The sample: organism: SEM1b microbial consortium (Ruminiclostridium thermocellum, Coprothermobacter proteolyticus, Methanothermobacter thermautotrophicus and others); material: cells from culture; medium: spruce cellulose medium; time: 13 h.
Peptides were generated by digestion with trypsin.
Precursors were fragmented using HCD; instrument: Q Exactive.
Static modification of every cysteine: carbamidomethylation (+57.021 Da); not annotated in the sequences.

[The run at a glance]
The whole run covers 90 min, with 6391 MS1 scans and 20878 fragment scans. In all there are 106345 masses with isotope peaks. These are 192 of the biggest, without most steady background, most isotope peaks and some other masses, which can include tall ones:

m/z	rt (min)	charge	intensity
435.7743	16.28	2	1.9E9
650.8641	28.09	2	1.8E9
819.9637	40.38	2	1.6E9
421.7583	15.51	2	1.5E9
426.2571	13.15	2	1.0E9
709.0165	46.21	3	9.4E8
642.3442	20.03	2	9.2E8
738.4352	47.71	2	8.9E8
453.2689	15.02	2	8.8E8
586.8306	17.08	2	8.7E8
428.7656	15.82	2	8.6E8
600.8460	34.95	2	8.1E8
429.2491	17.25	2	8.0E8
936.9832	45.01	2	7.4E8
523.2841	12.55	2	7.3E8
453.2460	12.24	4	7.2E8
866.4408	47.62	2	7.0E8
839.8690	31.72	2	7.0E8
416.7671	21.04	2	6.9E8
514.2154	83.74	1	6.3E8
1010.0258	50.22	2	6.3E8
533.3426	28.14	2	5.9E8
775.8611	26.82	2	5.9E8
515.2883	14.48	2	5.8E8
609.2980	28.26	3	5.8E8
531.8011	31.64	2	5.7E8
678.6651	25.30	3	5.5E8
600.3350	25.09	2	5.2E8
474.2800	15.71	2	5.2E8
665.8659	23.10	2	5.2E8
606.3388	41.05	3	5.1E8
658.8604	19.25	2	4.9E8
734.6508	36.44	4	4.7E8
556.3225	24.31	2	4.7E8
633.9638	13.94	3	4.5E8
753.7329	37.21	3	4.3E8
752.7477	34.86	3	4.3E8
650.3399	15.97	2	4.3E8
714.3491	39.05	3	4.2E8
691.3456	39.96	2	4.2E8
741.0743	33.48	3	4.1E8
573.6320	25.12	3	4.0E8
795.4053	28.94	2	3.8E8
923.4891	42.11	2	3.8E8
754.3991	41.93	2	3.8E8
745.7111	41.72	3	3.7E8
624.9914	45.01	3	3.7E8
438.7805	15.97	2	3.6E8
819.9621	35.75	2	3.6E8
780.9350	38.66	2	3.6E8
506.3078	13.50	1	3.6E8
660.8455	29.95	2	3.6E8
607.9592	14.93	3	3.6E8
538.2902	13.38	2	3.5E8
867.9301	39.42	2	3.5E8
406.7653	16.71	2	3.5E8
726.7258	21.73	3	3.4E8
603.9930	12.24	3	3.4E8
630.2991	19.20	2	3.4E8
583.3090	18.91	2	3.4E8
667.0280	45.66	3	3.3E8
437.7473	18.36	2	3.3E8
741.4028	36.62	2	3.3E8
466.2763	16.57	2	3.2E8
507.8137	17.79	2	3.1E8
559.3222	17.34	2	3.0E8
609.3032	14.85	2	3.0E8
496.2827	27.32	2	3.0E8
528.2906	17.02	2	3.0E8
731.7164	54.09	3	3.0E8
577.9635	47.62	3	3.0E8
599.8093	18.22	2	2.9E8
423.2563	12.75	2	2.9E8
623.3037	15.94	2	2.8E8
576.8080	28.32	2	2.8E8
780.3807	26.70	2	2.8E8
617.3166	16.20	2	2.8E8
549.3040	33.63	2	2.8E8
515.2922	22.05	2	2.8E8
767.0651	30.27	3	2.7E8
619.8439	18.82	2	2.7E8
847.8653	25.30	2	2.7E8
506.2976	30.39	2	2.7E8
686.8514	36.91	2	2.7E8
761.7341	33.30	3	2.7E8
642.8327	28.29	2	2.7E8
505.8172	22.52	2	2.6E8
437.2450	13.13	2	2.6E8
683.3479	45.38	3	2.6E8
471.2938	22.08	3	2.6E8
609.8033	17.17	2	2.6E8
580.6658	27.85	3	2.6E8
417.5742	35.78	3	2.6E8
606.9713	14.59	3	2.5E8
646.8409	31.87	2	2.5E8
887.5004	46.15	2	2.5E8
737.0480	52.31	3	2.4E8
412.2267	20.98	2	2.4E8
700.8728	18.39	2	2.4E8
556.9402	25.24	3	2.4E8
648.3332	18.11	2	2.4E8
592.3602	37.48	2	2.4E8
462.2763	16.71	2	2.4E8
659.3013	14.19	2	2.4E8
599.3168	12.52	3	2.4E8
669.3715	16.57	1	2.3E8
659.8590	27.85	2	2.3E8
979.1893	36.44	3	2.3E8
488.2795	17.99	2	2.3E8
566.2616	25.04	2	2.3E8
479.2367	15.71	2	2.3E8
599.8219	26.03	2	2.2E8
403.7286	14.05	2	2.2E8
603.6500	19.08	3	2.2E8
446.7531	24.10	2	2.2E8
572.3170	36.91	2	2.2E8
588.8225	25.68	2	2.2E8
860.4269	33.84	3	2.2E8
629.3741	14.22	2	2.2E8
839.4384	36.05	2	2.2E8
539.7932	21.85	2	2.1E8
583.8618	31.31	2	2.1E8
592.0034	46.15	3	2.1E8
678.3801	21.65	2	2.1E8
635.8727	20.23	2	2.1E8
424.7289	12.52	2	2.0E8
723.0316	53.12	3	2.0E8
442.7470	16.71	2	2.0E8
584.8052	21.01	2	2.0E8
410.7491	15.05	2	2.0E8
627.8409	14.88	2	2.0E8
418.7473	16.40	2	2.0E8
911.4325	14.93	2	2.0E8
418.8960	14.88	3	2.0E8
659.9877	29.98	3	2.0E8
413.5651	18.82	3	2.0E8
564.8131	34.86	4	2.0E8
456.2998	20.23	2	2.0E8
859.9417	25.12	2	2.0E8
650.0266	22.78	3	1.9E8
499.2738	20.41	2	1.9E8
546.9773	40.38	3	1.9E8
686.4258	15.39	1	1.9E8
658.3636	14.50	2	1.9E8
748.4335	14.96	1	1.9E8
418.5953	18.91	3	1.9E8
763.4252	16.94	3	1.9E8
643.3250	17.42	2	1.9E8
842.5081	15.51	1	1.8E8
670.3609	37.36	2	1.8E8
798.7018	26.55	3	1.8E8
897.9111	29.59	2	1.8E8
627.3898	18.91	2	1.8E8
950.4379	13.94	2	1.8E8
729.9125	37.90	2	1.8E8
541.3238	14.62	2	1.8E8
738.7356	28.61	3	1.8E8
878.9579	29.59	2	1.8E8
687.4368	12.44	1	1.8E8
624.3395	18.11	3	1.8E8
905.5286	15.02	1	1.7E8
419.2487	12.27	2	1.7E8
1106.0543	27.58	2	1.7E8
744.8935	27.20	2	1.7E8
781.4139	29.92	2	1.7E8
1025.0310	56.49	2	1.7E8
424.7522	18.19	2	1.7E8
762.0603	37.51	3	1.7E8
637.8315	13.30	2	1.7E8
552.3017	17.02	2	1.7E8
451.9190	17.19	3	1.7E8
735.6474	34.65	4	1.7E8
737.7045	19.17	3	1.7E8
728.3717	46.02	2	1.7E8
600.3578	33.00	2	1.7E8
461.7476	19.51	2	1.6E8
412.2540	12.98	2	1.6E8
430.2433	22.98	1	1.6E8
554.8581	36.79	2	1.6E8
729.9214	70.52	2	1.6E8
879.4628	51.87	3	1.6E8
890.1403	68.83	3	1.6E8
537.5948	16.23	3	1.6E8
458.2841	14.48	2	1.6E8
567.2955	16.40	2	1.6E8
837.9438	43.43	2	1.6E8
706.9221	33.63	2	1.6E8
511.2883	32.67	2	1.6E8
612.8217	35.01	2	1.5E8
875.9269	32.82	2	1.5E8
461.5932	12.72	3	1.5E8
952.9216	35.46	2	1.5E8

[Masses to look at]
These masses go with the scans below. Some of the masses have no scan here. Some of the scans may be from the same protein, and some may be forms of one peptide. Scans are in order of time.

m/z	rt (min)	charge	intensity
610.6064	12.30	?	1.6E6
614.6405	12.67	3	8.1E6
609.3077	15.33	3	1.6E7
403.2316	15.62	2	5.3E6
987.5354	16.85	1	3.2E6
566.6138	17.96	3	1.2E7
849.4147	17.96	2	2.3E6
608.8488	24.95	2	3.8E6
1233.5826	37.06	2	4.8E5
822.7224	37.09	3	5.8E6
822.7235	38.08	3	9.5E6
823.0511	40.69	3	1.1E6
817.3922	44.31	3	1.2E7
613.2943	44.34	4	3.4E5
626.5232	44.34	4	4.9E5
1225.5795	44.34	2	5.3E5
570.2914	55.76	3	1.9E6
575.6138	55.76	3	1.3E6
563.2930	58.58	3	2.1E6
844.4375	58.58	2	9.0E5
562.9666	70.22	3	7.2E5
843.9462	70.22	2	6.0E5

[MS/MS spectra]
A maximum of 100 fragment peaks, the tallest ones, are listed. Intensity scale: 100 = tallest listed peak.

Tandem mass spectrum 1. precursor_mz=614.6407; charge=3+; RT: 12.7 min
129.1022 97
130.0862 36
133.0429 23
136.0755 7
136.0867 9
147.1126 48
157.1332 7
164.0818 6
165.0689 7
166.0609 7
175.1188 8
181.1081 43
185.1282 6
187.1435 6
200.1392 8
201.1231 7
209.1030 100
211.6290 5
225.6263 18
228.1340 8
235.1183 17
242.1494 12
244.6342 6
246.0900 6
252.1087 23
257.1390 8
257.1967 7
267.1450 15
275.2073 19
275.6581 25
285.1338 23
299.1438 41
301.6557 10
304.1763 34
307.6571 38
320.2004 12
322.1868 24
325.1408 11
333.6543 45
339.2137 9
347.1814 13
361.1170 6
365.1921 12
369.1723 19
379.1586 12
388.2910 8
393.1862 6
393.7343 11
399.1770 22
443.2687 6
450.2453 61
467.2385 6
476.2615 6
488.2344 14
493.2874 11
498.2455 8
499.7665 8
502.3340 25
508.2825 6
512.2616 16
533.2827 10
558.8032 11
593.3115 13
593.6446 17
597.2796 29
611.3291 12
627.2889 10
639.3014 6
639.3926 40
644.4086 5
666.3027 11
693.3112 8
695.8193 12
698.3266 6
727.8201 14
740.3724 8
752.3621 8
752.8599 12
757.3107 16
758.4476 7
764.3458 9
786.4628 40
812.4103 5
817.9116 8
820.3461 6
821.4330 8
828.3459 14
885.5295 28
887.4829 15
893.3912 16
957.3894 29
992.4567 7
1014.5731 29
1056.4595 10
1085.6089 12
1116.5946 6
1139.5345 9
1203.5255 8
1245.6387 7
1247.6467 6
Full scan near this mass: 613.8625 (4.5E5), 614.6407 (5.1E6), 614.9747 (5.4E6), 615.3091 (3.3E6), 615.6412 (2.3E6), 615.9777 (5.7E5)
Top hit: HALQM(+15.99)CAEVFHNLKK
Certainty: 99%
Close rivals: -
From: Enolase (eno, A3DBQ5, Acetivibrio thermocellus)
Peak labels:
209.1030,b2
129.1022,y1-H2O
450.2453,b4
147.1126,y1
181.1081,a2
299.1438,b5^2
786.4628,y6
639.3926,y5
130.0862,y1-NH3
304.1763,b3-H2O
957.3894,b8
597.2796,b5
1014.5731,y8
885.5295,y7
502.3340,y4
322.1868,b3
285.1338,int(FH)
133.0429,immonium C(cam)
252.1087,int(HN)
399.1770,int(FHN)
275.2073,y2
225.6263,b4^2
593.6446,p-CH4SO^3 iso1
893.3912,b8-CH4SO
757.3107,b6
512.2616,int(FHNL)
727.8201,b12^2
828.3459,b7
593.3115,p-CH4SO^3
365.1921,int(HNL)
379.1586,b6^2
752.8599,y12-NH3^2 iso1
242.1494,int(LQ)
320.2004,y5^2
1085.6089,y9
393.7343,y6^2
493.2874,int(HNLK)
1056.4595,b9
533.2827,b5-CH4SO
764.3458,b7-CH4SO
1139.5345,b10-CH4SO
1203.5255,b10
228.1340,int(NL)
498.2455,int(VFHN)
200.1392,int(NL-CO)
257.1390,int(FH-CO)
693.3112,b6-CH4SO
752.3621,y12-NH3^2
388.2910,y3
1245.6387,y10
157.1332,int(AL-CO)
992.4567,b9-CH4SO
257.1967,y2-H2O
443.2687,y7^2
185.1282,int(AL)
361.1170,int(CAE)

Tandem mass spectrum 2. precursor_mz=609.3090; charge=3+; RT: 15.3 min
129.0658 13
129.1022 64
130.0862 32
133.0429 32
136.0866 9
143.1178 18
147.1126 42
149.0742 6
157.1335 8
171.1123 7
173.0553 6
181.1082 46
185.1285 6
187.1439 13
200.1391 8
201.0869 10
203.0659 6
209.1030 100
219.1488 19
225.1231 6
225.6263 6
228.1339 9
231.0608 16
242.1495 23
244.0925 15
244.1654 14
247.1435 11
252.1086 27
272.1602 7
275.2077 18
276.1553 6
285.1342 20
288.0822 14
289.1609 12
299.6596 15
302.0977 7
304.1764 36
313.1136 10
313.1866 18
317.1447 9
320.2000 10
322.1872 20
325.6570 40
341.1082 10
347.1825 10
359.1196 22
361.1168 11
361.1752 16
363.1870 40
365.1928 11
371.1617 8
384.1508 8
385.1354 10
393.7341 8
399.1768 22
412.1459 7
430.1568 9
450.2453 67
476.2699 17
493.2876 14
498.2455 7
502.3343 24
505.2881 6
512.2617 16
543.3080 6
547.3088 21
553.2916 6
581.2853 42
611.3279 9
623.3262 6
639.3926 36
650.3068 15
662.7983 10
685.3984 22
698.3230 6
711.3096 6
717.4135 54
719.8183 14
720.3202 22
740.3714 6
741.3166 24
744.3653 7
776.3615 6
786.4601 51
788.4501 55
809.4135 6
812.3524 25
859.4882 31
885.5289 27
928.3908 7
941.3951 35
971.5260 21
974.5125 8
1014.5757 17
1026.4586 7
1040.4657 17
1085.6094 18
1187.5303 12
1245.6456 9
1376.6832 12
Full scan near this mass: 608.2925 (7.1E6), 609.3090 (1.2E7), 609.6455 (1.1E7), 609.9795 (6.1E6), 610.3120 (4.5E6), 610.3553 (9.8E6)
Against scan 1, this peptide measures about 16.00 Da lighter. Recurring here: that scan's y5, y5^2, y6, y6^2, y7, y8, y9 and y10. Shifted by that mass, divided by the ion's charge: scan 1's b5 to 581.2853, b6 to 741.3166, b6^2 to 371.1617, b7 to 812.3524, b8 to 941.3951.
Top hit: HALQMCAEVFHNLKK
Certainty: 99%
Close rivals: -
From: Enolase (eno, A3DBQ5, Acetivibrio thermocellus)
Peak labels:
209.1030,b2
450.2453,b4
129.1022,y1-H2O
786.4601,y6
181.1082,a2
581.2853,b5
147.1126,y1
304.1764,b3-H2O
639.3926,y5
941.3951,b8
133.0429,immonium C(cam)
130.0862,y1-NH3
885.5289,y7
252.1086,int(HN)
812.3524,b7
741.3166,b6
502.3343,y4
242.1495,int(LQ)
399.1768,int(FHN)
720.3202,b12^2 iso1
322.1872,b3
285.1342,int(FH)
219.1488,int(VF-CO)
313.1866,int(ALQ)
275.2077,y2
1085.6094,y9
1040.4657,b9
1014.5757,y8
512.2617,int(FHNL)
719.8183,b12^2
493.2876,int(HNLK)
1187.5303,b10
1376.6832,y11
365.1928,int(HNL)
361.1168,int(CAE)
247.1435,int(VF)
662.7983,b11^2
320.2000,y5^2
201.0869,int(AE)
1245.6456,y10
228.1339,int(NL)
393.7341,y6^2
157.1335,int(AL-CO)
371.1617,b6^2
200.1391,int(NL-CO)
498.2455,int(VFHN)
744.3653,y12-NH3^2
809.4135,y13^2
185.1285,int(AL)
225.6263,b4^2
711.3096,b12-NH3^2
543.3080,y9^2
623.3262,y10^2
553.2916,a5
776.3615,b13^2
Likely also present: AGDDAAGLAISEK (2+), giving b2 129.0658, b3 244.0925, y2 276.1553, b4 359.1196, y3 363.1870, b5 430.1568, y4 476.2699, y5 547.3088, y7 717.4135, y8 788.4501, y9 859.4882, y10 974.5125

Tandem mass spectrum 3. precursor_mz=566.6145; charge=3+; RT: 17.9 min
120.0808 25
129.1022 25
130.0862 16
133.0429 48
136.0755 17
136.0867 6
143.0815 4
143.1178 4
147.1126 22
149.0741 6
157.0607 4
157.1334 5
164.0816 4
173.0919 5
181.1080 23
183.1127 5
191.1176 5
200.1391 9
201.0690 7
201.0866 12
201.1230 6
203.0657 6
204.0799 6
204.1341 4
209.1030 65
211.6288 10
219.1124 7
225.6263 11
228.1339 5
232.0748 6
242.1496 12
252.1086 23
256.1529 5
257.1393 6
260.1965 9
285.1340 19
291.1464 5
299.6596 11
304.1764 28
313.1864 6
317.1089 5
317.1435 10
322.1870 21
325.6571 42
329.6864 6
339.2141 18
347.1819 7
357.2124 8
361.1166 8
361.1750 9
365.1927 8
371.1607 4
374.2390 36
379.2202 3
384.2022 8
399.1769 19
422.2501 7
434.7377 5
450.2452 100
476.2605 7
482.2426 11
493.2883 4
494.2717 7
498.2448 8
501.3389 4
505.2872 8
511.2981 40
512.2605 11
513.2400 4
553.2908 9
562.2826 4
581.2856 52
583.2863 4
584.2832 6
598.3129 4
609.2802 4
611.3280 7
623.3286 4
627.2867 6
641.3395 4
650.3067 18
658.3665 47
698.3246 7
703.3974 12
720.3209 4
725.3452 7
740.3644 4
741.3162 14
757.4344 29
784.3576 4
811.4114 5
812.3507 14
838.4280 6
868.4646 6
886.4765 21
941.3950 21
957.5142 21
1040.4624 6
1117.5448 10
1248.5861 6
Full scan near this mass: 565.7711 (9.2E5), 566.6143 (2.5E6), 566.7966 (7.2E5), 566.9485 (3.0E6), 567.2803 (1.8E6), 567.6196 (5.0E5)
Against scan 2, this peptide measures about 128.08 Da lighter. Shared peaks include scan 2's b4^2, b5, b6, b6^2, b7, b8, b9 and y1. Shifted by that mass, divided by the ion's charge: scan 2's y5 to 511.2981 (y4 here), y5^2 to 256.1529 (y4^2 here), y6 to 658.3665 (y5 here), y6^2 to 329.6864 (y5^2 here), y7 to 757.4344 (y6 here).
Top hit: HALQMCAEVFHNLK
Certainty: 99%
Close rivals: -
From: Enolase (eno, A3DBQ5, Acetivibrio thermocellus)
Peak labels:
450.2452,b4
209.1030,b2
581.2856,b5
133.0429,immonium C(cam)
658.3665,y5
511.2981,y4
374.2390,y3
757.4344,y6
304.1764,b3-H2O
120.0808,immonium F
129.1022,y1-H2O
252.1086,int(HN)
181.1080,a2
147.1126,y1
322.1870,b3
957.5142,y8
941.3950,b8
886.4765,y7
399.1769,int(FHN)
285.1340,int(FH)
130.0862,y1-NH3
812.3507,b7
741.3162,b6
242.1496,int(LQ)
201.0866,int(AE)
225.6263,b4^2
512.2605,int(FHNL)
1117.5448,y9
200.1391,int(NL-CO)
553.2908,a5
260.1965,y2
361.1166,int(CAE)
357.2124,y3-NH3
365.1927,int(HNL)
384.2022,int(VFH)
498.2448,int(VFHN)
422.2501,a4
494.2717,y4-NH3
868.4646,y7-H2O
204.0799,int(CA-CO)
232.0748,int(CA)
329.6864,y5^2
257.1393,int(FH-CO)
1040.4624,b9
1248.5861,y10
313.1864,int(ALQ)
434.7377,y7-H2O^2
291.1464,b5^2
173.0919,int(AE-CO)
256.1529,y4^2
228.1339,int(NL)
493.2883,y4-H2O
641.3395,y5-NH3
371.1607,b6^2
784.3576,a7
379.2202,y6^2

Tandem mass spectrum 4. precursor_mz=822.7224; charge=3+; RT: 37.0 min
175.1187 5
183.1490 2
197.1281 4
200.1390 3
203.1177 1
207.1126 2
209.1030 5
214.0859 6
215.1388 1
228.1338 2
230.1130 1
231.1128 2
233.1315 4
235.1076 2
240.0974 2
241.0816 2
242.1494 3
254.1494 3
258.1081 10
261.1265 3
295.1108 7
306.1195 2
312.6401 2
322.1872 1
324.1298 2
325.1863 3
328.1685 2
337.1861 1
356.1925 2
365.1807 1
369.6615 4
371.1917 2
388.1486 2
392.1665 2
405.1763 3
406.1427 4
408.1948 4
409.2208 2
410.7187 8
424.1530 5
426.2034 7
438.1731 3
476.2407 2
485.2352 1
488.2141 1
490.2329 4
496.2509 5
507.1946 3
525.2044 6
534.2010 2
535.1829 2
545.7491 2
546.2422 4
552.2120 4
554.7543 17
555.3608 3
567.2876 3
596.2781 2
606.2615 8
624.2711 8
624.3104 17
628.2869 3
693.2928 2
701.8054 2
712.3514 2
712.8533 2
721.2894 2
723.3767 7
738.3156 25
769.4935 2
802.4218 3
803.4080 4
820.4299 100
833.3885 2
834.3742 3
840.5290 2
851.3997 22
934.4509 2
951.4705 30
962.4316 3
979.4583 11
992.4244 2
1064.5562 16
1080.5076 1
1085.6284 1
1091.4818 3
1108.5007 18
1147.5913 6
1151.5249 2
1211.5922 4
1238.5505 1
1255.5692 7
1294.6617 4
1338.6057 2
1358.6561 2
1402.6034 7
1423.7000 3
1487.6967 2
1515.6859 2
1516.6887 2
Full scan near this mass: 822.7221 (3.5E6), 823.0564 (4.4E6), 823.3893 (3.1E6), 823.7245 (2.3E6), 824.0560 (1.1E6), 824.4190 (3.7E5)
Top hit: HADNSVNIQEFM(+15.99)IMPVGASSFR
Certainty: 99%
Close rivals: -
From: Enolase (eno, A3DBQ5, Acetivibrio thermocellus)
Peak labels:
820.4299,y8
951.4705,y9
738.3156,b7
851.3997,b8
1108.5007,b10
554.7543,b10^2
624.3104,y6
1064.5562,y10
979.4583,b9
258.1081,int(QE)
410.7187,y8^2
606.2615,b6-H2O
624.2711,b6
295.1108,int(FM(+15.99))
426.2034,b8^2
723.3767,y7
1402.6034,b12
1255.5692,b11
1147.5913,y11-CH4SO
525.2044,b5
424.1530,int(EFM(+15.99))
175.1187,y1
209.1030,b2
496.2509,y4
406.1427,int(EFM(+15.99)-H2O)
552.2120,int(QEFM(+15.99))
803.4080,y8-NH3
546.2422,b10-NH3^2
1211.5922,y11
1294.6617,y12-CH4SO
490.2329,b9^2
233.1315,int(M(+15.99)I-CO)
197.1281,int(PV)
408.1948,int(FM(+15.99)I)
369.6615,b7^2
628.2869,b11^2
507.1946,b5-H2O
1091.4818,b10-NH3
242.1494,int(IQ)
802.4218,y8-H2O
438.1731,b4
834.3742,b8-NH3
254.1494,int(PVG)
962.4316,b9-NH3
1423.7000,y13-CH4SO
325.1863,int(PVGA)
567.2876,y5
261.1265,int(M(+15.99)I)
200.1390,int(NI-CO)
405.1763,int(QEF)
207.1126,int(SF-CO)
1358.6561,y12
721.2894,b7-NH3
701.8054,b12^2
371.1917,int(IQE)
1338.6057,b12-CH4SO
693.2928,b12-NH3^2
833.3885,b8-H2O
324.1298,b3
392.1665,int(M(+15.99)IM)
228.1338,int(NI)
1487.6967,y13
306.1195,b3-H2O
328.1685,int(MPV)
596.2781,a6
356.1925,int(NIQ)
409.2208,y3
388.1486,int(ADNS)
1516.6887,b13 iso1
235.1076,int(SF)
312.6401,b6^2
476.2407,y9^2
1515.6859,b13
934.4509,y9-NH3
240.0974,int(QE-H2O)
545.7491,b10-H2O^2
322.1872,y2
485.2352,int(NIQE)
230.1130,int(QE-CO)
1238.5505,b11-NH3
1080.5076,a10

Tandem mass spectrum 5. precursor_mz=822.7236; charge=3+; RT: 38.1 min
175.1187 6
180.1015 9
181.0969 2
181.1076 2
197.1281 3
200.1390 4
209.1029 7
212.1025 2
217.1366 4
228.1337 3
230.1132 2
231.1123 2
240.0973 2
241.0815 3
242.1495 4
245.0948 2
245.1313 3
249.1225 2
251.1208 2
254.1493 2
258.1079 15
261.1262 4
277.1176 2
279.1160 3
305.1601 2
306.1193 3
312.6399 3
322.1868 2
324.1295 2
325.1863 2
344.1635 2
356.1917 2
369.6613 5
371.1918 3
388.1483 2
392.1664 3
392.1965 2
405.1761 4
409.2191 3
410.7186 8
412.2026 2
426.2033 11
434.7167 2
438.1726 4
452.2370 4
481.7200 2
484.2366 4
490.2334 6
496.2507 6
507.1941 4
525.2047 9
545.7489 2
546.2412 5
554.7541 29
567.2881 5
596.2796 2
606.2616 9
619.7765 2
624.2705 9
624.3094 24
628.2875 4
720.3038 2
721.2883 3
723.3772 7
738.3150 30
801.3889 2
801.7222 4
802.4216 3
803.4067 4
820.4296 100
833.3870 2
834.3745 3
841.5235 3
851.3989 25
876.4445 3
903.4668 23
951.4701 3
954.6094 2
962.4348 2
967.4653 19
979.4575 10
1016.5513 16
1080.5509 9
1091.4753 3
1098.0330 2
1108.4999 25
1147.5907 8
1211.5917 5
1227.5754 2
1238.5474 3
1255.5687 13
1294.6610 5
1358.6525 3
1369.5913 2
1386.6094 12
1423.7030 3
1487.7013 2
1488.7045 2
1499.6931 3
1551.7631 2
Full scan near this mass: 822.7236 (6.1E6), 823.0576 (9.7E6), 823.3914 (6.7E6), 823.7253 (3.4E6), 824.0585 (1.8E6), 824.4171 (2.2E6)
The same precursor as scan 4. A modification may sit on another residue here, which would move the fragments between the two sites. Shared peaks include that scan's y5, y6, y7, y8, y8^2, y11, y12 and y13.
Top hit: HADNSVNIQEFMIM(+15.99)PVGASSFR
Certainty: 99%
Close rivals: -
From: Enolase (eno, A3DBQ5, Acetivibrio thermocellus)
Peak labels:
820.4296,y8
738.3150,b7
554.7541,b10^2
1108.4999,b10
851.3989,b8
624.3094,y6
903.4668,y9-CH4SO
967.4653,y9
1016.5513,y10-CH4SO
258.1079,int(QE)
1255.5687,b11
1386.6094,b12
426.2033,b8^2
979.4575,b9
1080.5509,y10
606.2616,b6-H2O
525.2047,b5
624.2705,b6
1147.5907,y11-CH4SO
410.7186,y8^2
723.3772,y7
209.1029,b2
496.2507,y4
175.1187,y1
490.2334,b9^2
546.2412,b10-NH3^2
369.6613,b7^2
1211.5917,y11
1294.6610,y12-CH4SO
567.2881,y5
803.4067,y8-NH3
484.2366,y9^2
438.1726,b4
242.1495,int(IQ)
261.1262,int(IM(+15.99))
452.2370,y9-CH4SO^2
628.2875,b11^2
217.1366,int(MI-CO)
801.7222,p-CH4SO^3 iso1
507.1941,b5-H2O
200.1390,int(NI-CO)
405.1761,int(QEF)
802.4216,y8-H2O
1423.7030,y13-CH4SO
371.1918,int(IQE)
409.2191,y3
197.1281,int(PV)
279.1160,int(FM)
1238.5474,b11-NH3
1358.6525,y12
312.6399,b6^2
834.3745,b8-NH3
228.1337,int(NI)
1499.6931,b13
1091.4753,b10-NH3
245.1313,int(MI)
392.1664,int(MIM(+15.99))
721.2883,b7-NH3
306.1193,b3-H2O
344.1635,int(M(+15.99)PV)
277.1176,int(EF)
1369.5913,b12-NH3
325.1863,int(PVGA)
324.1295,b3
254.1493,int(PVG)
249.1225,int(EF-CO)
240.0973,int(QE-H2O)
356.1917,int(NIQ)
181.1076,a2
962.4348,b9-NH3
1227.5754,a11
322.1868,y2
1488.7045,y13 iso1
251.1208,int(FM-CO)
833.3870,b8-H2O
720.3038,b7-H2O
596.2796,a6
230.1132,int(QE-CO)
1487.7013,y13
619.7765,b11-NH3^2
481.7200,b9-NH3^2
388.1483,int(ADNS)
245.0948,int(M(+15.99)P)
392.1965,y3-NH3
1551.7631,y14-CH4SO
305.1601,y2-NH3
801.3889,p-CH4SO^3
545.7489,b10-H2O^2

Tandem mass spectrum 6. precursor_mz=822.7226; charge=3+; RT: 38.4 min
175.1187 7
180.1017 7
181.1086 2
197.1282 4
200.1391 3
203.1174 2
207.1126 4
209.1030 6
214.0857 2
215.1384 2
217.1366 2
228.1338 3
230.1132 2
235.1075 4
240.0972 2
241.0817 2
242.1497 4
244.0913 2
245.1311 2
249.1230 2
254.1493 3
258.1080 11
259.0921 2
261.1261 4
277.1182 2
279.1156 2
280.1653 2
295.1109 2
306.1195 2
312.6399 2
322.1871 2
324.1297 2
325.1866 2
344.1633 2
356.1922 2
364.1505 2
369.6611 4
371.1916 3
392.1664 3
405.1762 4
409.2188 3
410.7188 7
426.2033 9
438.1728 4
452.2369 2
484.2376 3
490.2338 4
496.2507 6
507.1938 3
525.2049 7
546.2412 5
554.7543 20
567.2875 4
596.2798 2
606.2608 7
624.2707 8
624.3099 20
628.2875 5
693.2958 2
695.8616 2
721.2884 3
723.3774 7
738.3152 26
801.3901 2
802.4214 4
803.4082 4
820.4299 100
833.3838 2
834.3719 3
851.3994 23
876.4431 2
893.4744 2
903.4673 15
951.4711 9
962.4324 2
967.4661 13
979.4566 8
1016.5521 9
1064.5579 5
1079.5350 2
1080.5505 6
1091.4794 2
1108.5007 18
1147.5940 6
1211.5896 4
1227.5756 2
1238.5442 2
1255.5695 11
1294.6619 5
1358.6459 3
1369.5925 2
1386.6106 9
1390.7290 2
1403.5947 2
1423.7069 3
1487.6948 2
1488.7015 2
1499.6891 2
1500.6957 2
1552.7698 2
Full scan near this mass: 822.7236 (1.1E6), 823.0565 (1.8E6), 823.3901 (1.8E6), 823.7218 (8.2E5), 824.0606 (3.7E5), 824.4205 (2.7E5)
Same precursor as scan 4. A modification may sit on another residue here, which would move the fragments between the two sites. Recurring here: scan 4's y5, y6, y7, y8, y8^2, y11, y12 and y13.
Top hit: HADNSVNIQEFMIM(+15.99)PVGASSFR
Certainty: 99%
Close rivals: -
From: Enolase (eno, A3DBQ5, Acetivibrio thermocellus)
Peak labels:
820.4299,y8
738.3152,b7
851.3994,b8
554.7543,b10^2
624.3099,y6
1108.5007,b10
903.4673,y9-CH4SO
967.4661,y9
1255.5695,b11
258.1080,int(QE)
1016.5521,y10-CH4SO
426.2033,b8^2
1386.6106,b12
624.2707,b6
979.4566,b9
606.2608,b6-H2O
525.2049,b5
410.7188,y8^2
723.3774,y7
175.1187,y1
209.1030,b2
1147.5940,y11-CH4SO
1080.5505,y10
496.2507,y4
546.2412,b10-NH3^2
628.2875,b11^2
1294.6619,y12-CH4SO
405.1762,int(QEF)
369.6611,b7^2
235.1075,int(SF)
490.2338,b9^2
803.4082,y8-NH3
197.1282,int(PV)
242.1497,int(IQ)
207.1126,int(SF-CO)
1211.5896,y11
567.2875,y5
261.1261,int(IM(+15.99))
802.4214,y8-H2O
438.1728,b4
507.1938,b5-H2O
371.1916,int(IQE)
228.1338,int(NI)
834.3719,b8-NH3
200.1391,int(NI-CO)
392.1664,int(MIM(+15.99))
1423.7069,y13-CH4SO
1358.6459,y12
409.2188,y3
484.2376,y9^2
721.2884,b7-NH3
254.1493,int(PVG)
1091.4794,b10-NH3
249.1230,int(EF-CO)
277.1182,int(EF)
1238.5442,b11-NH3
217.1366,int(MI-CO)
1500.6957,b13 iso1
325.1866,int(PVGA)
306.1195,b3-H2O
356.1922,int(NIQ)
452.2369,y9-CH4SO^2
1499.6891,b13
596.2798,a6
279.1156,int(FM)
240.0972,int(QE-H2O)
324.1297,b3
344.1633,int(M(+15.99)PV)
1488.7015,y13 iso1
1487.6948,y13
833.3838,b8-H2O
322.1871,y2
312.6399,b6^2
801.3901,p-CH4SO^3
245.1311,int(MI)
181.1086,a2
962.4324,b9-NH3
1227.5756,a11
230.1132,int(QE-CO)
1369.5925,b12-NH3

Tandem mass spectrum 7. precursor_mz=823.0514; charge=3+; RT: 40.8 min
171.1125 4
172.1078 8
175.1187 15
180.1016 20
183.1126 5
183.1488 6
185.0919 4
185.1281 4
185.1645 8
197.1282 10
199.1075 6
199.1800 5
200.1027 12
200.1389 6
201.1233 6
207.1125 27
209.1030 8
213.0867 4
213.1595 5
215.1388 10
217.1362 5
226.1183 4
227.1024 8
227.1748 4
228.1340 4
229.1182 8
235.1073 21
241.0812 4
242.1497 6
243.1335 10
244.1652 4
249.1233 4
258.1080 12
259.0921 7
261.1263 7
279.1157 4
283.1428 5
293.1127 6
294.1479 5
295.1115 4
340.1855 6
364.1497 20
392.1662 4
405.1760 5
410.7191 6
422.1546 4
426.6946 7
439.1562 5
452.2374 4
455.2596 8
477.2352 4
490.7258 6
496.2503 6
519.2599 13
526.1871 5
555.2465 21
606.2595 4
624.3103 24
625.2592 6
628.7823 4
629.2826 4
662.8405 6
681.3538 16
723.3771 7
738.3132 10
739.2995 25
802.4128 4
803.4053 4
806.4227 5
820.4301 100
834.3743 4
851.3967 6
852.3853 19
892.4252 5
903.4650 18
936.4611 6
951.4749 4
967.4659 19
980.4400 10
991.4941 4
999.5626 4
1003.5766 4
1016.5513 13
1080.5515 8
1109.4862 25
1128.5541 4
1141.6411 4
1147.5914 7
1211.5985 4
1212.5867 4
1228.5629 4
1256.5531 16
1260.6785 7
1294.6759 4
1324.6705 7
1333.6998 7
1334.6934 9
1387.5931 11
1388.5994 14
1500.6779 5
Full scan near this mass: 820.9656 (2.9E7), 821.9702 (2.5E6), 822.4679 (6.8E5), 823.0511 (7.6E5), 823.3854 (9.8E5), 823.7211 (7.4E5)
Compared with scan 5, the neutral mass is about 0.98 Da heavier. Recurring here: that scan's y4, y6, y7, y8, y8^2, y9, y10 and y11. Shifted by that mass: that scan's b4 to 439.1562, b5 to 526.1871, b6 to 625.2592, b7 to 739.2995, b8 to 852.3853.
Top hit: HADN(+0.98)SVNIQEFMIM(+15.99)PVGASSFR
Certainty: 95%
Close rivals: -
From: Enolase (eno, A3DBQ5, Acetivibrio thermocellus)
Peak labels:
820.4301,y8
207.1125,int(SF-CO)
739.2995,b7
1109.4862,b10
624.3103,y6
235.1073,int(SF)
555.2465,b10^2
852.3853,b8
967.4659,y9
903.4650,y9-CH4SO
1256.5531,b11
175.1187,y1
1388.5994,b12 iso1
1016.5513,y10-CH4SO
258.1080,int(QE)
1387.5931,b12
980.4400,b9
197.1282,int(PV)
1080.5515,y10
455.2596,int(VNIQ)
209.1030,b2
426.6946,b8^2
723.3771,y7
261.1263,int(IM(+15.99))
1147.5914,y11-CH4SO
496.2503,y4
625.2592,b6
490.7258,b9^2
410.7191,y8^2
200.1389,int(NI-CO)
242.1497,int(IQ)
1500.6779,b13
439.1562,b4
526.1871,b5
405.1760,int(QEF)
834.3743,b8-H2O
228.1340,int(NI)
279.1157,int(FM)
629.2826,b11^2 iso1
803.4053,y8-NH3
1211.5985,y11
392.1662,int(MIM(+15.99))
628.7823,b11^2
1228.5629,a11
802.4128,y8-H2O

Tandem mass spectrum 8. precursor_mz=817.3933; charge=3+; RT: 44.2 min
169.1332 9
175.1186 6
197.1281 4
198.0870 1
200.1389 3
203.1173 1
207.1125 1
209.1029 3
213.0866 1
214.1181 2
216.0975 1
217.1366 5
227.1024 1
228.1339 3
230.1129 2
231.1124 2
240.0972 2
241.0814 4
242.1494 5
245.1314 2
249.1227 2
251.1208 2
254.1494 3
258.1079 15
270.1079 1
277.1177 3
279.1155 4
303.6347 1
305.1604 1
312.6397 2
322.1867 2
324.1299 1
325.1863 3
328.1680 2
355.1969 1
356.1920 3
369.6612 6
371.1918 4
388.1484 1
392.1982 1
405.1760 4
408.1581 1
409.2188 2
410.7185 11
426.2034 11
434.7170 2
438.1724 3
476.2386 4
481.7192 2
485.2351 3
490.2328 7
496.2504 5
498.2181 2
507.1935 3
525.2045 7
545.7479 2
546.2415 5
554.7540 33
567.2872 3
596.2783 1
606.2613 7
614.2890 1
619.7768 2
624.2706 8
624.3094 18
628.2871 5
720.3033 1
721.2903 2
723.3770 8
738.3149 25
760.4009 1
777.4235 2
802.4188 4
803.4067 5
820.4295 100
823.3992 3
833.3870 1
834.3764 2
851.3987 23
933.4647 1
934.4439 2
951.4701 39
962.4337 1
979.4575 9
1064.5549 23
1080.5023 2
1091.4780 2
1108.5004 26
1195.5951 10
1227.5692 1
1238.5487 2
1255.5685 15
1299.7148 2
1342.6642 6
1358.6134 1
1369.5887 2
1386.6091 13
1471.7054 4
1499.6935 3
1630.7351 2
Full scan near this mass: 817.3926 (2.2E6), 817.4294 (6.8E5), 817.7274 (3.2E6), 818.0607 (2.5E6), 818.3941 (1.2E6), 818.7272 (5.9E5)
Relative to scan 4, the neutral mass is about 15.99 Da lighter. The peaks in common include that scan's y5, y6, y7, y8, y8^2, y9, y9^2 and y10. Moved by the same mass: that scan's b12 to 1386.6091, b13 to 1499.6935, y11 to 1195.5951, y12 to 1342.6642, y13 to 1471.7054.
Top hit: HADNSVNIQEFMIMPVGASSFR
Certainty: 99%
Close rivals: -
From: Enolase (eno, A3DBQ5, Acetivibrio thermocellus)
Peak labels:
820.4295,y8
951.4701,y9
554.7540,b10^2
1108.5004,b10
738.3149,b7
851.3987,b8
1064.5549,y10
624.3094,y6
258.1079,int(QE)
1255.5685,b11
1386.6091,b12
426.2034,b8^2
410.7185,y8^2
1195.5951,y11
169.1332,int(PV-CO)
979.4575,b9
723.3770,y7
624.2706,b6
606.2613,b6-H2O
490.2328,b9^2
525.2045,b5
1342.6642,y12
369.6612,b7^2
175.1186,y1
628.2871,b11^2
546.2415,b10-NH3^2
242.1494,int(IQ)
217.1366,int(MI-CO)
803.4067,y8-NH3
496.2504,y4
405.1760,int(QEF)
197.1281,int(PV)
802.4188,y8-H2O
1471.7054,y13
279.1155,int(FM)
371.1918,int(IQE)
476.2386,y9^2
209.1029,b2
1499.6935,b13
507.1935,b5-H2O
277.1177,int(EF)
485.2351,int(NIQE)
254.1494,int(PVG)
325.1863,int(PVGA)
823.3992,a8
356.1920,int(NIQ)
228.1339,int(NI)
438.1724,b4
567.2872,y5
200.1389,int(NI-CO)
1091.4780,b10-NH3
834.3764,b8-NH3
934.4439,y9-NH3
249.1227,int(EF-CO)
1238.5487,b11-NH3
240.0972,int(QE-H2O)
245.1314,int(MI)
1369.5887,b12-NH3
312.6397,b6^2
251.1208,int(FM-CO)
545.7479,b10-H2O^2
409.2188,y3
328.1680,int(MPV)
619.7768,b11-NH3^2
721.2903,b7-NH3
214.1181,int(VN)
230.1129,int(QE-CO)
481.7192,b9-NH3^2
322.1867,y2
1630.7351,b14
1080.5023,a10
1227.5692,a11
392.1982,int(FMI)
596.2783,a6
388.1484,int(ADNS)
833.3870,b8-H2O
305.1604,y2-NH3
933.4647,y9-H2O
303.6347,b6-H2O^2
324.1299,b3
962.4337,b9-NH3
216.0975,int(GAS)
1358.6134,a12
408.1581,int(EFM)
720.3033,b7-H2O
198.0870,int(GAS-H2O)

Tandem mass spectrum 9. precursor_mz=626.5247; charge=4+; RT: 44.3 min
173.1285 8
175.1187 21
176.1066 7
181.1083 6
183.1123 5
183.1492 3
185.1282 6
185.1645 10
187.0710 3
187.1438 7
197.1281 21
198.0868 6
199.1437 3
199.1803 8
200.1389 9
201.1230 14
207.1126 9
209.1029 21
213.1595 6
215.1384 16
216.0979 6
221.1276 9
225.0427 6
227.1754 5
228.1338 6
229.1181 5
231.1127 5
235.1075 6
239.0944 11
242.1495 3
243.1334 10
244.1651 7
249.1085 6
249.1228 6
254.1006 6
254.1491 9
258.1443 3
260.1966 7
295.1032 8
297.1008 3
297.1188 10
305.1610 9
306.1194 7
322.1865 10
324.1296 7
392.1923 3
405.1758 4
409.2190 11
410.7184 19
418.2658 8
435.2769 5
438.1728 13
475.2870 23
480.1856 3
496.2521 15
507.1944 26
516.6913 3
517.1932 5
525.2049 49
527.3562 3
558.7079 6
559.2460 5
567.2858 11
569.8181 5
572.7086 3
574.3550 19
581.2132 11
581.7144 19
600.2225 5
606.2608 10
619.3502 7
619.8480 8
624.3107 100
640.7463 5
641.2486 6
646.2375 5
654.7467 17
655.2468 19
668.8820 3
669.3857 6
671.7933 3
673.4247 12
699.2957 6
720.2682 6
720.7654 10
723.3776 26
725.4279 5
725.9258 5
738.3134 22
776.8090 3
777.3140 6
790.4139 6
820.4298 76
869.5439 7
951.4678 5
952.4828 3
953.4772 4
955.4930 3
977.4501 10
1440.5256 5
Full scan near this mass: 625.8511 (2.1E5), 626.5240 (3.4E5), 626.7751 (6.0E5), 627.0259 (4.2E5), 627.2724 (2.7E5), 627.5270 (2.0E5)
Against scan 8, the neutral mass is about 52.91 Da heavier. Recurring here: that scan's y3, y4, y5, y6, y7, y8, y8^2 and y9. Moved by the same mass, divided by the ion's charge: that scan's b10^2 to 581.2132, b11^2 to 654.7467.
Top hit: HADNSVNIQEFMIMPVGASSFR + an iron(III) ion in place of three protons (+52.911 Da) (site open)
Certainty: 90%
Close rivals: -
From: Enolase (eno, A3DBQ5, Acetivibrio thermocellus)
Peak labels:
624.3107,y6
820.4298,y8
525.2049,b5
507.1944,b5-H2O
723.3776,y7
738.3134,b7
209.1029,b2
197.1281,int(PV)
175.1187,y1
655.2468,b11^2 iso1
410.7184,y8^2
654.7467,b11^2
496.2521,y4
438.1728,b4
567.2858,y5
409.2190,y3
581.2132,b10^2
322.1865,y2
720.7654,b12^2 iso1
606.2608,b6-H2O
305.1610,y2-NH3
207.1126,int(SF-CO)
200.1389,int(NI-CO)
254.1491,int(PVG)
306.1194,b3-H2O
324.1296,b3
198.0868,int(GAS-H2O)
254.1006,b5-H2O^2
216.0979,int(GAS)
235.1075,int(SF)
720.2682,b12^2
181.1083,a2
228.1338,int(NI)
777.3140,b13^2 iso1
951.4678,y9
646.2375,b11-NH3^2
187.0710,int(AD)
776.8090,b13^2
242.1495,int(IQ)
392.1923,y3-NH3

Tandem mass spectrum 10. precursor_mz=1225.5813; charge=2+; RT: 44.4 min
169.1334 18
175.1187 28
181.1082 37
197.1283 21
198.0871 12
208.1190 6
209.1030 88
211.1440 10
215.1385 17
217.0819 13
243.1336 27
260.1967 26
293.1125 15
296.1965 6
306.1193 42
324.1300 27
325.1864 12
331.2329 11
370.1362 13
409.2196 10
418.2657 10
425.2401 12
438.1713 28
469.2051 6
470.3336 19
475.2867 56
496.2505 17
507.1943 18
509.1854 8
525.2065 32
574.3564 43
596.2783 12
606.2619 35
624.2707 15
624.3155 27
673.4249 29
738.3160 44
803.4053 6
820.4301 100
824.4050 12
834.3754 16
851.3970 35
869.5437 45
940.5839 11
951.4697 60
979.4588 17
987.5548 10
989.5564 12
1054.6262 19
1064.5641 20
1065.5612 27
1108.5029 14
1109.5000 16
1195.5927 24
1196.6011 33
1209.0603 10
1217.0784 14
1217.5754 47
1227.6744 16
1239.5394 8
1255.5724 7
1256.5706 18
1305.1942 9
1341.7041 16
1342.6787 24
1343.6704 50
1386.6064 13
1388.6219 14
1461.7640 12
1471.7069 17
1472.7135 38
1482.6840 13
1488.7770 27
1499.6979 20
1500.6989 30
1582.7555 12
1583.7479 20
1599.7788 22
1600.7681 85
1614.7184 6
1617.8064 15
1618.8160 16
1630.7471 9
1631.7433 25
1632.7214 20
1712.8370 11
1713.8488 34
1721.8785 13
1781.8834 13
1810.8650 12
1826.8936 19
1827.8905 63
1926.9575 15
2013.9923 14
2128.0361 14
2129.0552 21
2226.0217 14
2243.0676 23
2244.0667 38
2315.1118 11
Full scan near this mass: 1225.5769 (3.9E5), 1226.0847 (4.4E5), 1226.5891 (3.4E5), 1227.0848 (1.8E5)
The same neutral mass as scan 8, in a different charge state and at about the same time. Shared peaks include scan 8's y4, y6, y8, y9, y10, y11, y12 and y13.
Top hit: HADNSVNIQEFMIMPVGASSFR
Certainty: 99%
Close rivals: -
From: Enolase (eno, A3DBQ5, Acetivibrio thermocellus)
Peak labels:
820.4301,y8
209.1030,b2
951.4697,y9
738.3160,b7
306.1193,b3-H2O
181.1082,a2
606.2619,b6-H2O
851.3970,b8
1196.6011,y11 iso1
525.2065,b5
1500.6989,b13 iso1
438.1713,b4
175.1187,y1
624.3155,y6
324.1300,b3
1065.5612,y10 iso1
1342.6787,y12
1195.5927,y11
1599.7788,y14
197.1283,int(PV)
1064.5641,y10
1499.6979,b13
1583.7479,y14-NH3 iso1
1826.8936,y16
507.1943,b5-H2O
169.1334,int(PV-CO)
1471.7069,y13
496.2505,y4
979.4588,b9
834.3754,b8-NH3
1109.5000,b10 iso1
624.2707,b6
1217.0784,p-NH3^2
1108.5029,b10
1386.6064,b12
1482.6840,b13-NH3
596.2783,a6
325.1864,int(PVGA)
1582.7555,y14-NH3
1712.8370,y15
409.2196,y3
1630.7471,b14
1255.5724,b11
803.4053,y8-NH3

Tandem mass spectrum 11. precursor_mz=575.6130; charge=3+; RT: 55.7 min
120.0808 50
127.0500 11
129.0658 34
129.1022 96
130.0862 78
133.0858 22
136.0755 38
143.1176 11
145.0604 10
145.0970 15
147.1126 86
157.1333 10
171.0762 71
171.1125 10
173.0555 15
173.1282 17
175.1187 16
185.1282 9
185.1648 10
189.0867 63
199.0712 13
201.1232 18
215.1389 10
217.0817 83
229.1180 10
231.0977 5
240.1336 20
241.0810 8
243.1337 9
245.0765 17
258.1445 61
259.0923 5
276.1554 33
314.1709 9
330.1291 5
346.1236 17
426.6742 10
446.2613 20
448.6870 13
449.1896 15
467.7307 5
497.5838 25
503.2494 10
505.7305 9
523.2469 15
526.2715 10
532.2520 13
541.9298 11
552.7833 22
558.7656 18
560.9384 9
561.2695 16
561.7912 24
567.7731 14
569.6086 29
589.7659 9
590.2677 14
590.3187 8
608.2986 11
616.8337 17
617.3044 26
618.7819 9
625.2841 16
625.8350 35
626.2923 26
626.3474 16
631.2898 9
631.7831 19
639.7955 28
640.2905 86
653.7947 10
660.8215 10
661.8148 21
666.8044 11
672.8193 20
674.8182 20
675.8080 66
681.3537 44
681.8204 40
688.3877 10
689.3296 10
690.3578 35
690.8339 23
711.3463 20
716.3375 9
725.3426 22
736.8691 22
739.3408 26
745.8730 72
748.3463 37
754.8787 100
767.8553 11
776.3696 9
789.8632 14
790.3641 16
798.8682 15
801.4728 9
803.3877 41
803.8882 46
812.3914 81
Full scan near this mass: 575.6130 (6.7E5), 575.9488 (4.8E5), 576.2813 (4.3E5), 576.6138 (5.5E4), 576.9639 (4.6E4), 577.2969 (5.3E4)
Top hit: no reliable match

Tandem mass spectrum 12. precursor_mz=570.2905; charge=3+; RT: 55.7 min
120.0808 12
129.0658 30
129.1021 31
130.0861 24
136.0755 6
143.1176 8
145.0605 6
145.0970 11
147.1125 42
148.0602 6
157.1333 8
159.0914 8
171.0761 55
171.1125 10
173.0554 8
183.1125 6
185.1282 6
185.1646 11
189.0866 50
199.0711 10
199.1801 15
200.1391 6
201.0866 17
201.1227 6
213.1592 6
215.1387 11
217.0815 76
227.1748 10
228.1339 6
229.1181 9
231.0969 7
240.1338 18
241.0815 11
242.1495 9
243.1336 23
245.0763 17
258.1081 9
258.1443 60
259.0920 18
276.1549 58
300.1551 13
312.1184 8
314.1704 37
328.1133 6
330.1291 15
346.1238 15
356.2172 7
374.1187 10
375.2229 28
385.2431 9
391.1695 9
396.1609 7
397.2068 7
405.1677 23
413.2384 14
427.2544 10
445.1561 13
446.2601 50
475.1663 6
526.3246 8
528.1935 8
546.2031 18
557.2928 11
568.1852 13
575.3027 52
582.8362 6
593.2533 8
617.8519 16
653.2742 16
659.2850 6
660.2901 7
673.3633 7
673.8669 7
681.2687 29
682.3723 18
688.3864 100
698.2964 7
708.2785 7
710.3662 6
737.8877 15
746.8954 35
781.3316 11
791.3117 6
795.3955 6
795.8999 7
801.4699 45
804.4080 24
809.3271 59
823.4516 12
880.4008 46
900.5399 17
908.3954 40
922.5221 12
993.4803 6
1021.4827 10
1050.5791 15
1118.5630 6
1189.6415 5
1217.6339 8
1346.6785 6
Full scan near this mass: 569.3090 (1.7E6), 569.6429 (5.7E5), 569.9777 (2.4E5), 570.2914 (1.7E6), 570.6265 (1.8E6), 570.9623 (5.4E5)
Top hit: unassigned

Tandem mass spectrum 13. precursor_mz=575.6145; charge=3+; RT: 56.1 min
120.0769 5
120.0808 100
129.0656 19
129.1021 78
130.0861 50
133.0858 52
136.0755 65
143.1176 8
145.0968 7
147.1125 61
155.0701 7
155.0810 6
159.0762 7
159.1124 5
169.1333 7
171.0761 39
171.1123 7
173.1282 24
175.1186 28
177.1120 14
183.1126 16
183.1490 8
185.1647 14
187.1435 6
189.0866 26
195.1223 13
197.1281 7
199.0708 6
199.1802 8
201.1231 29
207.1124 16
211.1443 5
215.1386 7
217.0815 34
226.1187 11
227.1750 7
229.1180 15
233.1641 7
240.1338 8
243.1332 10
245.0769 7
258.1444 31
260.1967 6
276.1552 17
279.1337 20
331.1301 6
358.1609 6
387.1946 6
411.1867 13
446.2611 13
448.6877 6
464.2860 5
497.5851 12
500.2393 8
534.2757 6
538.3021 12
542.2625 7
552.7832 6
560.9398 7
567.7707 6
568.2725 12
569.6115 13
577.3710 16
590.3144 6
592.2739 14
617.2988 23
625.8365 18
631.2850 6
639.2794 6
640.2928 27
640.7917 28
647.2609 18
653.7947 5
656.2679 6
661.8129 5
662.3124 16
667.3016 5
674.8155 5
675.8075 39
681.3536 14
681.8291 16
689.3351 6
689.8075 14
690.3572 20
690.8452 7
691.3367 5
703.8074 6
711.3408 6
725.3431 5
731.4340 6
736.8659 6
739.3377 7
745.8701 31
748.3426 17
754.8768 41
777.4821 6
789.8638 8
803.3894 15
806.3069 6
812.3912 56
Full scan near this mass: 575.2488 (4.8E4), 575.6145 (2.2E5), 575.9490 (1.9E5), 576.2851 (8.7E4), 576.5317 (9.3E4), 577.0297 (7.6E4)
Top hit: TDEEAIQVILEAVEK with a calcium ion in place of two protons (+37.947 Da) (unlocalised)
Certainty: 90%
Close rivals: -
From: Enolase (eno, A3DBQ5, Acetivibrio thermocellus)
Peak labels:
129.1021,y1-H2O
147.1125,y1
812.3912,y14^2
130.0861,y1-NH3
754.8768,y13^2
217.0815,b2
258.1444,y2-H2O
745.8701,y13-H2O^2
189.0866,a2
690.3572,y12^2
625.8365,y11^2
276.1552,y2
803.3894,y14-H2O^2
681.3536,y12-H2O^2
569.6115,p-H2O^3
446.2611,y4
590.3144,y10^2
199.0708,b2-H2O

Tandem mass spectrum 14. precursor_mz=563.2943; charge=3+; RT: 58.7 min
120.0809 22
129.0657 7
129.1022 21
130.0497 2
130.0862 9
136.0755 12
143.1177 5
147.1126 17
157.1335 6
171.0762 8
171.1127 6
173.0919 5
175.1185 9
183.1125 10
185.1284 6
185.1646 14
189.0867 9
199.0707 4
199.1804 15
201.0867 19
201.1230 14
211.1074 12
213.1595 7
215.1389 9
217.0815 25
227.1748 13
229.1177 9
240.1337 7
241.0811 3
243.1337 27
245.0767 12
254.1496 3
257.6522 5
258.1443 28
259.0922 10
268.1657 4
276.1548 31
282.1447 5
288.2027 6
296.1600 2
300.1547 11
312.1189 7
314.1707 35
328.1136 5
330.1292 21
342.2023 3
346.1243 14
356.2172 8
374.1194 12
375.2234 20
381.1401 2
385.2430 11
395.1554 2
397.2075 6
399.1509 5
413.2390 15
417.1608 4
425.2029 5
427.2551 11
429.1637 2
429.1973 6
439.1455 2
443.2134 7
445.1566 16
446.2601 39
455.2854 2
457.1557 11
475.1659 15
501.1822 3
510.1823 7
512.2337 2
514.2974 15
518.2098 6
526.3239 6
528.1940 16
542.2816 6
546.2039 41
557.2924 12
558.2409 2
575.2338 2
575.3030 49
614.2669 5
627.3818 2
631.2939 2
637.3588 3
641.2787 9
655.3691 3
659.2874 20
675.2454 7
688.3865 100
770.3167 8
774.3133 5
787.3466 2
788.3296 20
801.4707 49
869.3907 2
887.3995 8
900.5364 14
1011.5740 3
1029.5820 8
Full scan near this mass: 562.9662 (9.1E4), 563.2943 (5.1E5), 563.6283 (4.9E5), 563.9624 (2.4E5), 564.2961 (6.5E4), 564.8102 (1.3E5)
Compared with scan 13, the neutral mass is about 36.96 Da lighter. The peaks in common include scan 13's b2, y1, y2 and y4.
Top hit: TDEEAIQ(+0.98)VILEAVEK
Certainty: 98%
Close rivals: -
From: Enolase (eno, A3DBQ5, Acetivibrio thermocellus)
Peak labels:
688.3865,y6
801.4707,y7
575.3030,y5
546.2039,b5
446.2601,y4
314.1707,int(EAI)
276.1548,y2
258.1443,y2-H2O
243.1337,int(IQ(+0.98))
217.0815,b2
330.1292,int(EEA)
129.1022,y1-H2O
788.3296,b7
659.2874,b6
375.2234,y3
201.0867,int(EA)
147.1126,y1
445.1566,int(DEEA)
528.1940,b5-H2O
199.1804,int(IL-CO)
475.1659,b4
413.2390,int(AIQ(+0.98)V)
201.1230,int(Q(+0.98)V-CO)
185.1646,int(VI-CO)
900.5364,y8
346.1243,b3
227.1748,int(IL)
374.1194,int(DEE)
245.0767,int(DE)
557.2924,p-H2O^3
427.2551,int(ILEA)
457.1557,b4-H2O
300.1547,int(EAV)
259.0922,int(EE)
641.2787,b6-H2O
189.0867,a2
229.1177,int(Q(+0.98)V)
130.0862,y1-NH3
215.1389,int(IQ(+0.98)-CO)
356.2172,int(ILE)
770.3167,b7-H2O
887.3995,b8
1029.5820,y9
213.1595,int(VI)
312.1189,int(EEA-H2O)
443.2134,int(EEAI)
157.1335,int(AI-CO)
185.1284,int(AI)
429.1973,int(EAVE)
518.2098,a5
171.1127,int(AV)
143.1177,int(AV-CO)
328.1136,b3-H2O
282.1447,int(EAV-H2O)
173.0919,int(EA-CO)
199.0707,b2-H2O
1011.5740,y9-H2O
241.0811,int(EE-H2O)
342.2023,int(IQ(+0.98)V)
631.2939,a6
296.1600,int(EAI-H2O)
455.2854,int(IQ(+0.98)VI)
869.3907,b8-H2O

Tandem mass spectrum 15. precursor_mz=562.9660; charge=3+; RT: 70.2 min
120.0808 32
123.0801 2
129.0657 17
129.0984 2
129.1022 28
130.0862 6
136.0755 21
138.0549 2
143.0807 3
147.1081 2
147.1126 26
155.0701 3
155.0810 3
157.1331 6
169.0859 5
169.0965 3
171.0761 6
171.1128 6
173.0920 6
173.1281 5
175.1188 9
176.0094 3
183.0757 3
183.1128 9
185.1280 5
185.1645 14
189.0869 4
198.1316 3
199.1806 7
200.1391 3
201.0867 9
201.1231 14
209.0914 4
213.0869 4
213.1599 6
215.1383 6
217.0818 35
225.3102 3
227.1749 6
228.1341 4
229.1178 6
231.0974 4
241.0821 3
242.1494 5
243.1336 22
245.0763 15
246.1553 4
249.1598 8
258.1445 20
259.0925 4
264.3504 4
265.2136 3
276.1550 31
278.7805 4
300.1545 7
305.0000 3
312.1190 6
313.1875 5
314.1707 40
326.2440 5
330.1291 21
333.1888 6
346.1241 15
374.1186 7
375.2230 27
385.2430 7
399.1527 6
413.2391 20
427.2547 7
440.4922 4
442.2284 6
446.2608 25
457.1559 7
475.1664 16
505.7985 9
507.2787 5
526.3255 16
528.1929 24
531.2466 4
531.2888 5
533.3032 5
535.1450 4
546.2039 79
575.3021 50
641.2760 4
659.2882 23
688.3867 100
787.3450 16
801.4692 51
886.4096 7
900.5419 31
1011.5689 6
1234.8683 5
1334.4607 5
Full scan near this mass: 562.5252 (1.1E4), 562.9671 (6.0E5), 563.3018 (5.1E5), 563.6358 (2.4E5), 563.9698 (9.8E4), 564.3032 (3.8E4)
Relative to scan 14, the neutral mass is about 0.98 Da lighter. Recurring here: scan 14's y1, y2, y3, y4, y5, y6, y7 and y8. Shifted by that mass: scan 14's b7 to 787.3450, b8 to 886.4096.
Top hit: TDEEAIQVILEAVEK
Certainty: 99%
Close rivals: -
From: Enolase (eno, A3DBQ5, Acetivibrio thermocellus)
Peak labels:
688.3867,y6
546.2039,b5
801.4692,y7
575.3021,y5
314.1707,int(EAI)
217.0818,b2
900.5419,y8
276.1550,y2
129.1022,y1-H2O
375.2230,y3
147.1126,y1
446.2608,y4
528.1929,b5-H2O
659.2882,b6
243.1336,int(LE)
330.1291,int(EEA)
413.2391,int(LEAV)
258.1445,y2-H2O
475.1664,b4
787.3450,b7
346.1241,b3
245.0763,int(DE)
185.1645,int(VI-CO)
201.1231,int(VE-CO)
201.0867,int(EA)
505.7985,y9-H2O^2
457.1559,b4-H2O
886.4096,b8
300.1545,int(EAV)
199.1806,int(IL-CO)
374.1186,int(DEE)
427.2547,int(ILEA)
215.1383,int(LE-CO)
130.0862,y1-NH3
229.1178,int(VE)
227.1749,int(IL)
1011.5689,y9-NH3
157.1331,int(AI-CO)
171.1128,int(AV)
442.2284,int(EAIQ)
173.0920,int(EA-CO)
312.1190,int(EEA-H2O)
213.1599,int(VI)
313.1875,int(AIQ)
185.1280,int(AI)
242.1494,int(IQ)
326.2440,int(VIL)
641.2760,b6-H2O
259.0925,int(EE)
189.0869,a2
231.0974,int(EE-CO)
228.1341,int(QV)
241.0821,int(EE-H2O)
200.1391,int(QV-CO)
183.0757,int(EA-H2O)

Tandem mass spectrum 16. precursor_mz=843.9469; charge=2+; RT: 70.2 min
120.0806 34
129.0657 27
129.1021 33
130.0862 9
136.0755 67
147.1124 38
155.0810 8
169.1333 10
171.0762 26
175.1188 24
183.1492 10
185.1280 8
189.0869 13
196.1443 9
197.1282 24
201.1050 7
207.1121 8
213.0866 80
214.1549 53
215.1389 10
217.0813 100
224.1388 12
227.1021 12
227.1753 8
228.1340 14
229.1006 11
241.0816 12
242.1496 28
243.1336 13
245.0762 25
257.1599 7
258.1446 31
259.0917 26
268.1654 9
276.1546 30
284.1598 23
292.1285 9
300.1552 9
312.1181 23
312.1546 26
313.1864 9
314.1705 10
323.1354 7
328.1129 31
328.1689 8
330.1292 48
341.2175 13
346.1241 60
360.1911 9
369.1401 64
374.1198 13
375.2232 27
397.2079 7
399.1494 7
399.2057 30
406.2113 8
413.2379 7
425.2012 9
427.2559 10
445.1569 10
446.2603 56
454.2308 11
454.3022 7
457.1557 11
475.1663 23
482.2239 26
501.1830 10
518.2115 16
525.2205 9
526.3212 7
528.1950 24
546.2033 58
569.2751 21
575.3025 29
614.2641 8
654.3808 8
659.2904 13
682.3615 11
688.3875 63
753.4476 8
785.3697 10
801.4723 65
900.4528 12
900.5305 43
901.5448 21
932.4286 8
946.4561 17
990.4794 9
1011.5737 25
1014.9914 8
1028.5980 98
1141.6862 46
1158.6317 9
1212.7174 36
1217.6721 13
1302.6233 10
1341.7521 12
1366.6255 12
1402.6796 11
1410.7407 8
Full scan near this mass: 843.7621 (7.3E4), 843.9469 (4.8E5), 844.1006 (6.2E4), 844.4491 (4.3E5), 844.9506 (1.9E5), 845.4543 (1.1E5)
The same neutral mass as scan 15, in a different charge state and at about the same time. Shared peaks include that scan's y1, y2, y3, y4, y5, y6, y7 and y8.
Top hit: TDEEAIQVILEAVEK
Certainty: 99%
Close rivals: -
From: Enolase (eno, A3DBQ5, Acetivibrio thermocellus)
Peak labels:
217.0813,b2
1028.5980,y9
801.4723,y7
688.3875,y6
346.1241,b3
546.2033,b5
446.2603,y4
214.1549,int(IQ-CO)
330.1292,int(EEA)
1141.6862,y10
900.5305,y8
147.1124,y1
1212.7174,y11
129.1021,y1-H2O
258.1446,y2-H2O
328.1129,b3-H2O
276.1546,y2
575.3025,y5
242.1496,int(IQ)
375.2232,y3
259.0917,int(EE)
245.0762,int(DE)
1011.5737,y9-NH3
528.1950,b5-H2O
475.1663,b4
312.1181,int(EEA-H2O)
518.2115,a5
228.1340,int(QV)
659.2904,b6
374.1198,int(DEE)
243.1336,int(LE)
189.0869,a2
341.2175,int(IQV)
241.0816,int(EE-H2O)
1341.7521,y12
457.1557,b4-H2O
215.1389,int(LE-CO)
314.1705,int(EAI)
445.1569,int(DEEA)
427.2559,int(ILEA)
300.1552,int(EAV)
313.1864,int(AIQ)
130.0862,y1-NH3
185.1280,int(AI)
227.1753,int(IL)
413.2379,int(LEAV)
454.3022,int(IQVI)

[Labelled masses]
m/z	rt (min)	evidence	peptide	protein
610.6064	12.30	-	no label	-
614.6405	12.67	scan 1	HALQM(+15.99)CAEVFHNLKK	eno
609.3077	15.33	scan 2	HALQMCAEVFHNLKK	eno
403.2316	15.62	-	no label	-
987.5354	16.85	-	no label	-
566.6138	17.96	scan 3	HALQMCAEVFHNLK	eno
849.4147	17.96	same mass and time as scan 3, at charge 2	HALQMCAEVFHNLK	eno
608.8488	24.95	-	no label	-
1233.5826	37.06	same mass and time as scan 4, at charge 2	HADNSVNIQEFM(+15.99)IMPVGASSFR	eno
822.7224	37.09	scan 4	HADNSVNIQEFM(+15.99)IMPVGASSFR	eno
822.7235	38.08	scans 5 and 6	HADNSVNIQEFMIM(+15.99)PVGASSFR	eno
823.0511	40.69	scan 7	HADN(+0.98)SVNIQEFMIM(+15.99)PVGASSFR	eno
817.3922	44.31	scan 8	HADNSVNIQEFMIMPVGASSFR	eno
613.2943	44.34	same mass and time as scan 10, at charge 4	HADNSVNIQEFMIMPVGASSFR	eno
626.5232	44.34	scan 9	HADNSVNIQEFMIMPVGASSFR + an iron(III) ion in place of three protons (+52.911 Da) (site open)	eno
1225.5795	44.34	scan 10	HADNSVNIQEFMIMPVGASSFR	eno
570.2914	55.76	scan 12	no label	-
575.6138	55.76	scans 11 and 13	TDEEAIQVILEAVEK with a calcium ion in place of two protons (+37.947 Da) (unlocalised)	eno
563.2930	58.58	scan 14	TDEEAIQ(+0.98)VILEAVEK	eno
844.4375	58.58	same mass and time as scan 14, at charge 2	TDEEAIQ(+0.98)VILEAVEK	eno
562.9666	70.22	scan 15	TDEEAIQVILEAVEK	eno
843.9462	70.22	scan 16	TDEEAIQVILEAVEK	eno

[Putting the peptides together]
- Scans 1, 2, 3, 4, 5, 6, 7, 8, 9, 10, 13, 14, 15 and 16: 4 peptides of Enolase (eno, A3DBQ5, Acetivibrio thermocellus). These scans cover residues 158-194 and 217-231 of its 433 residues.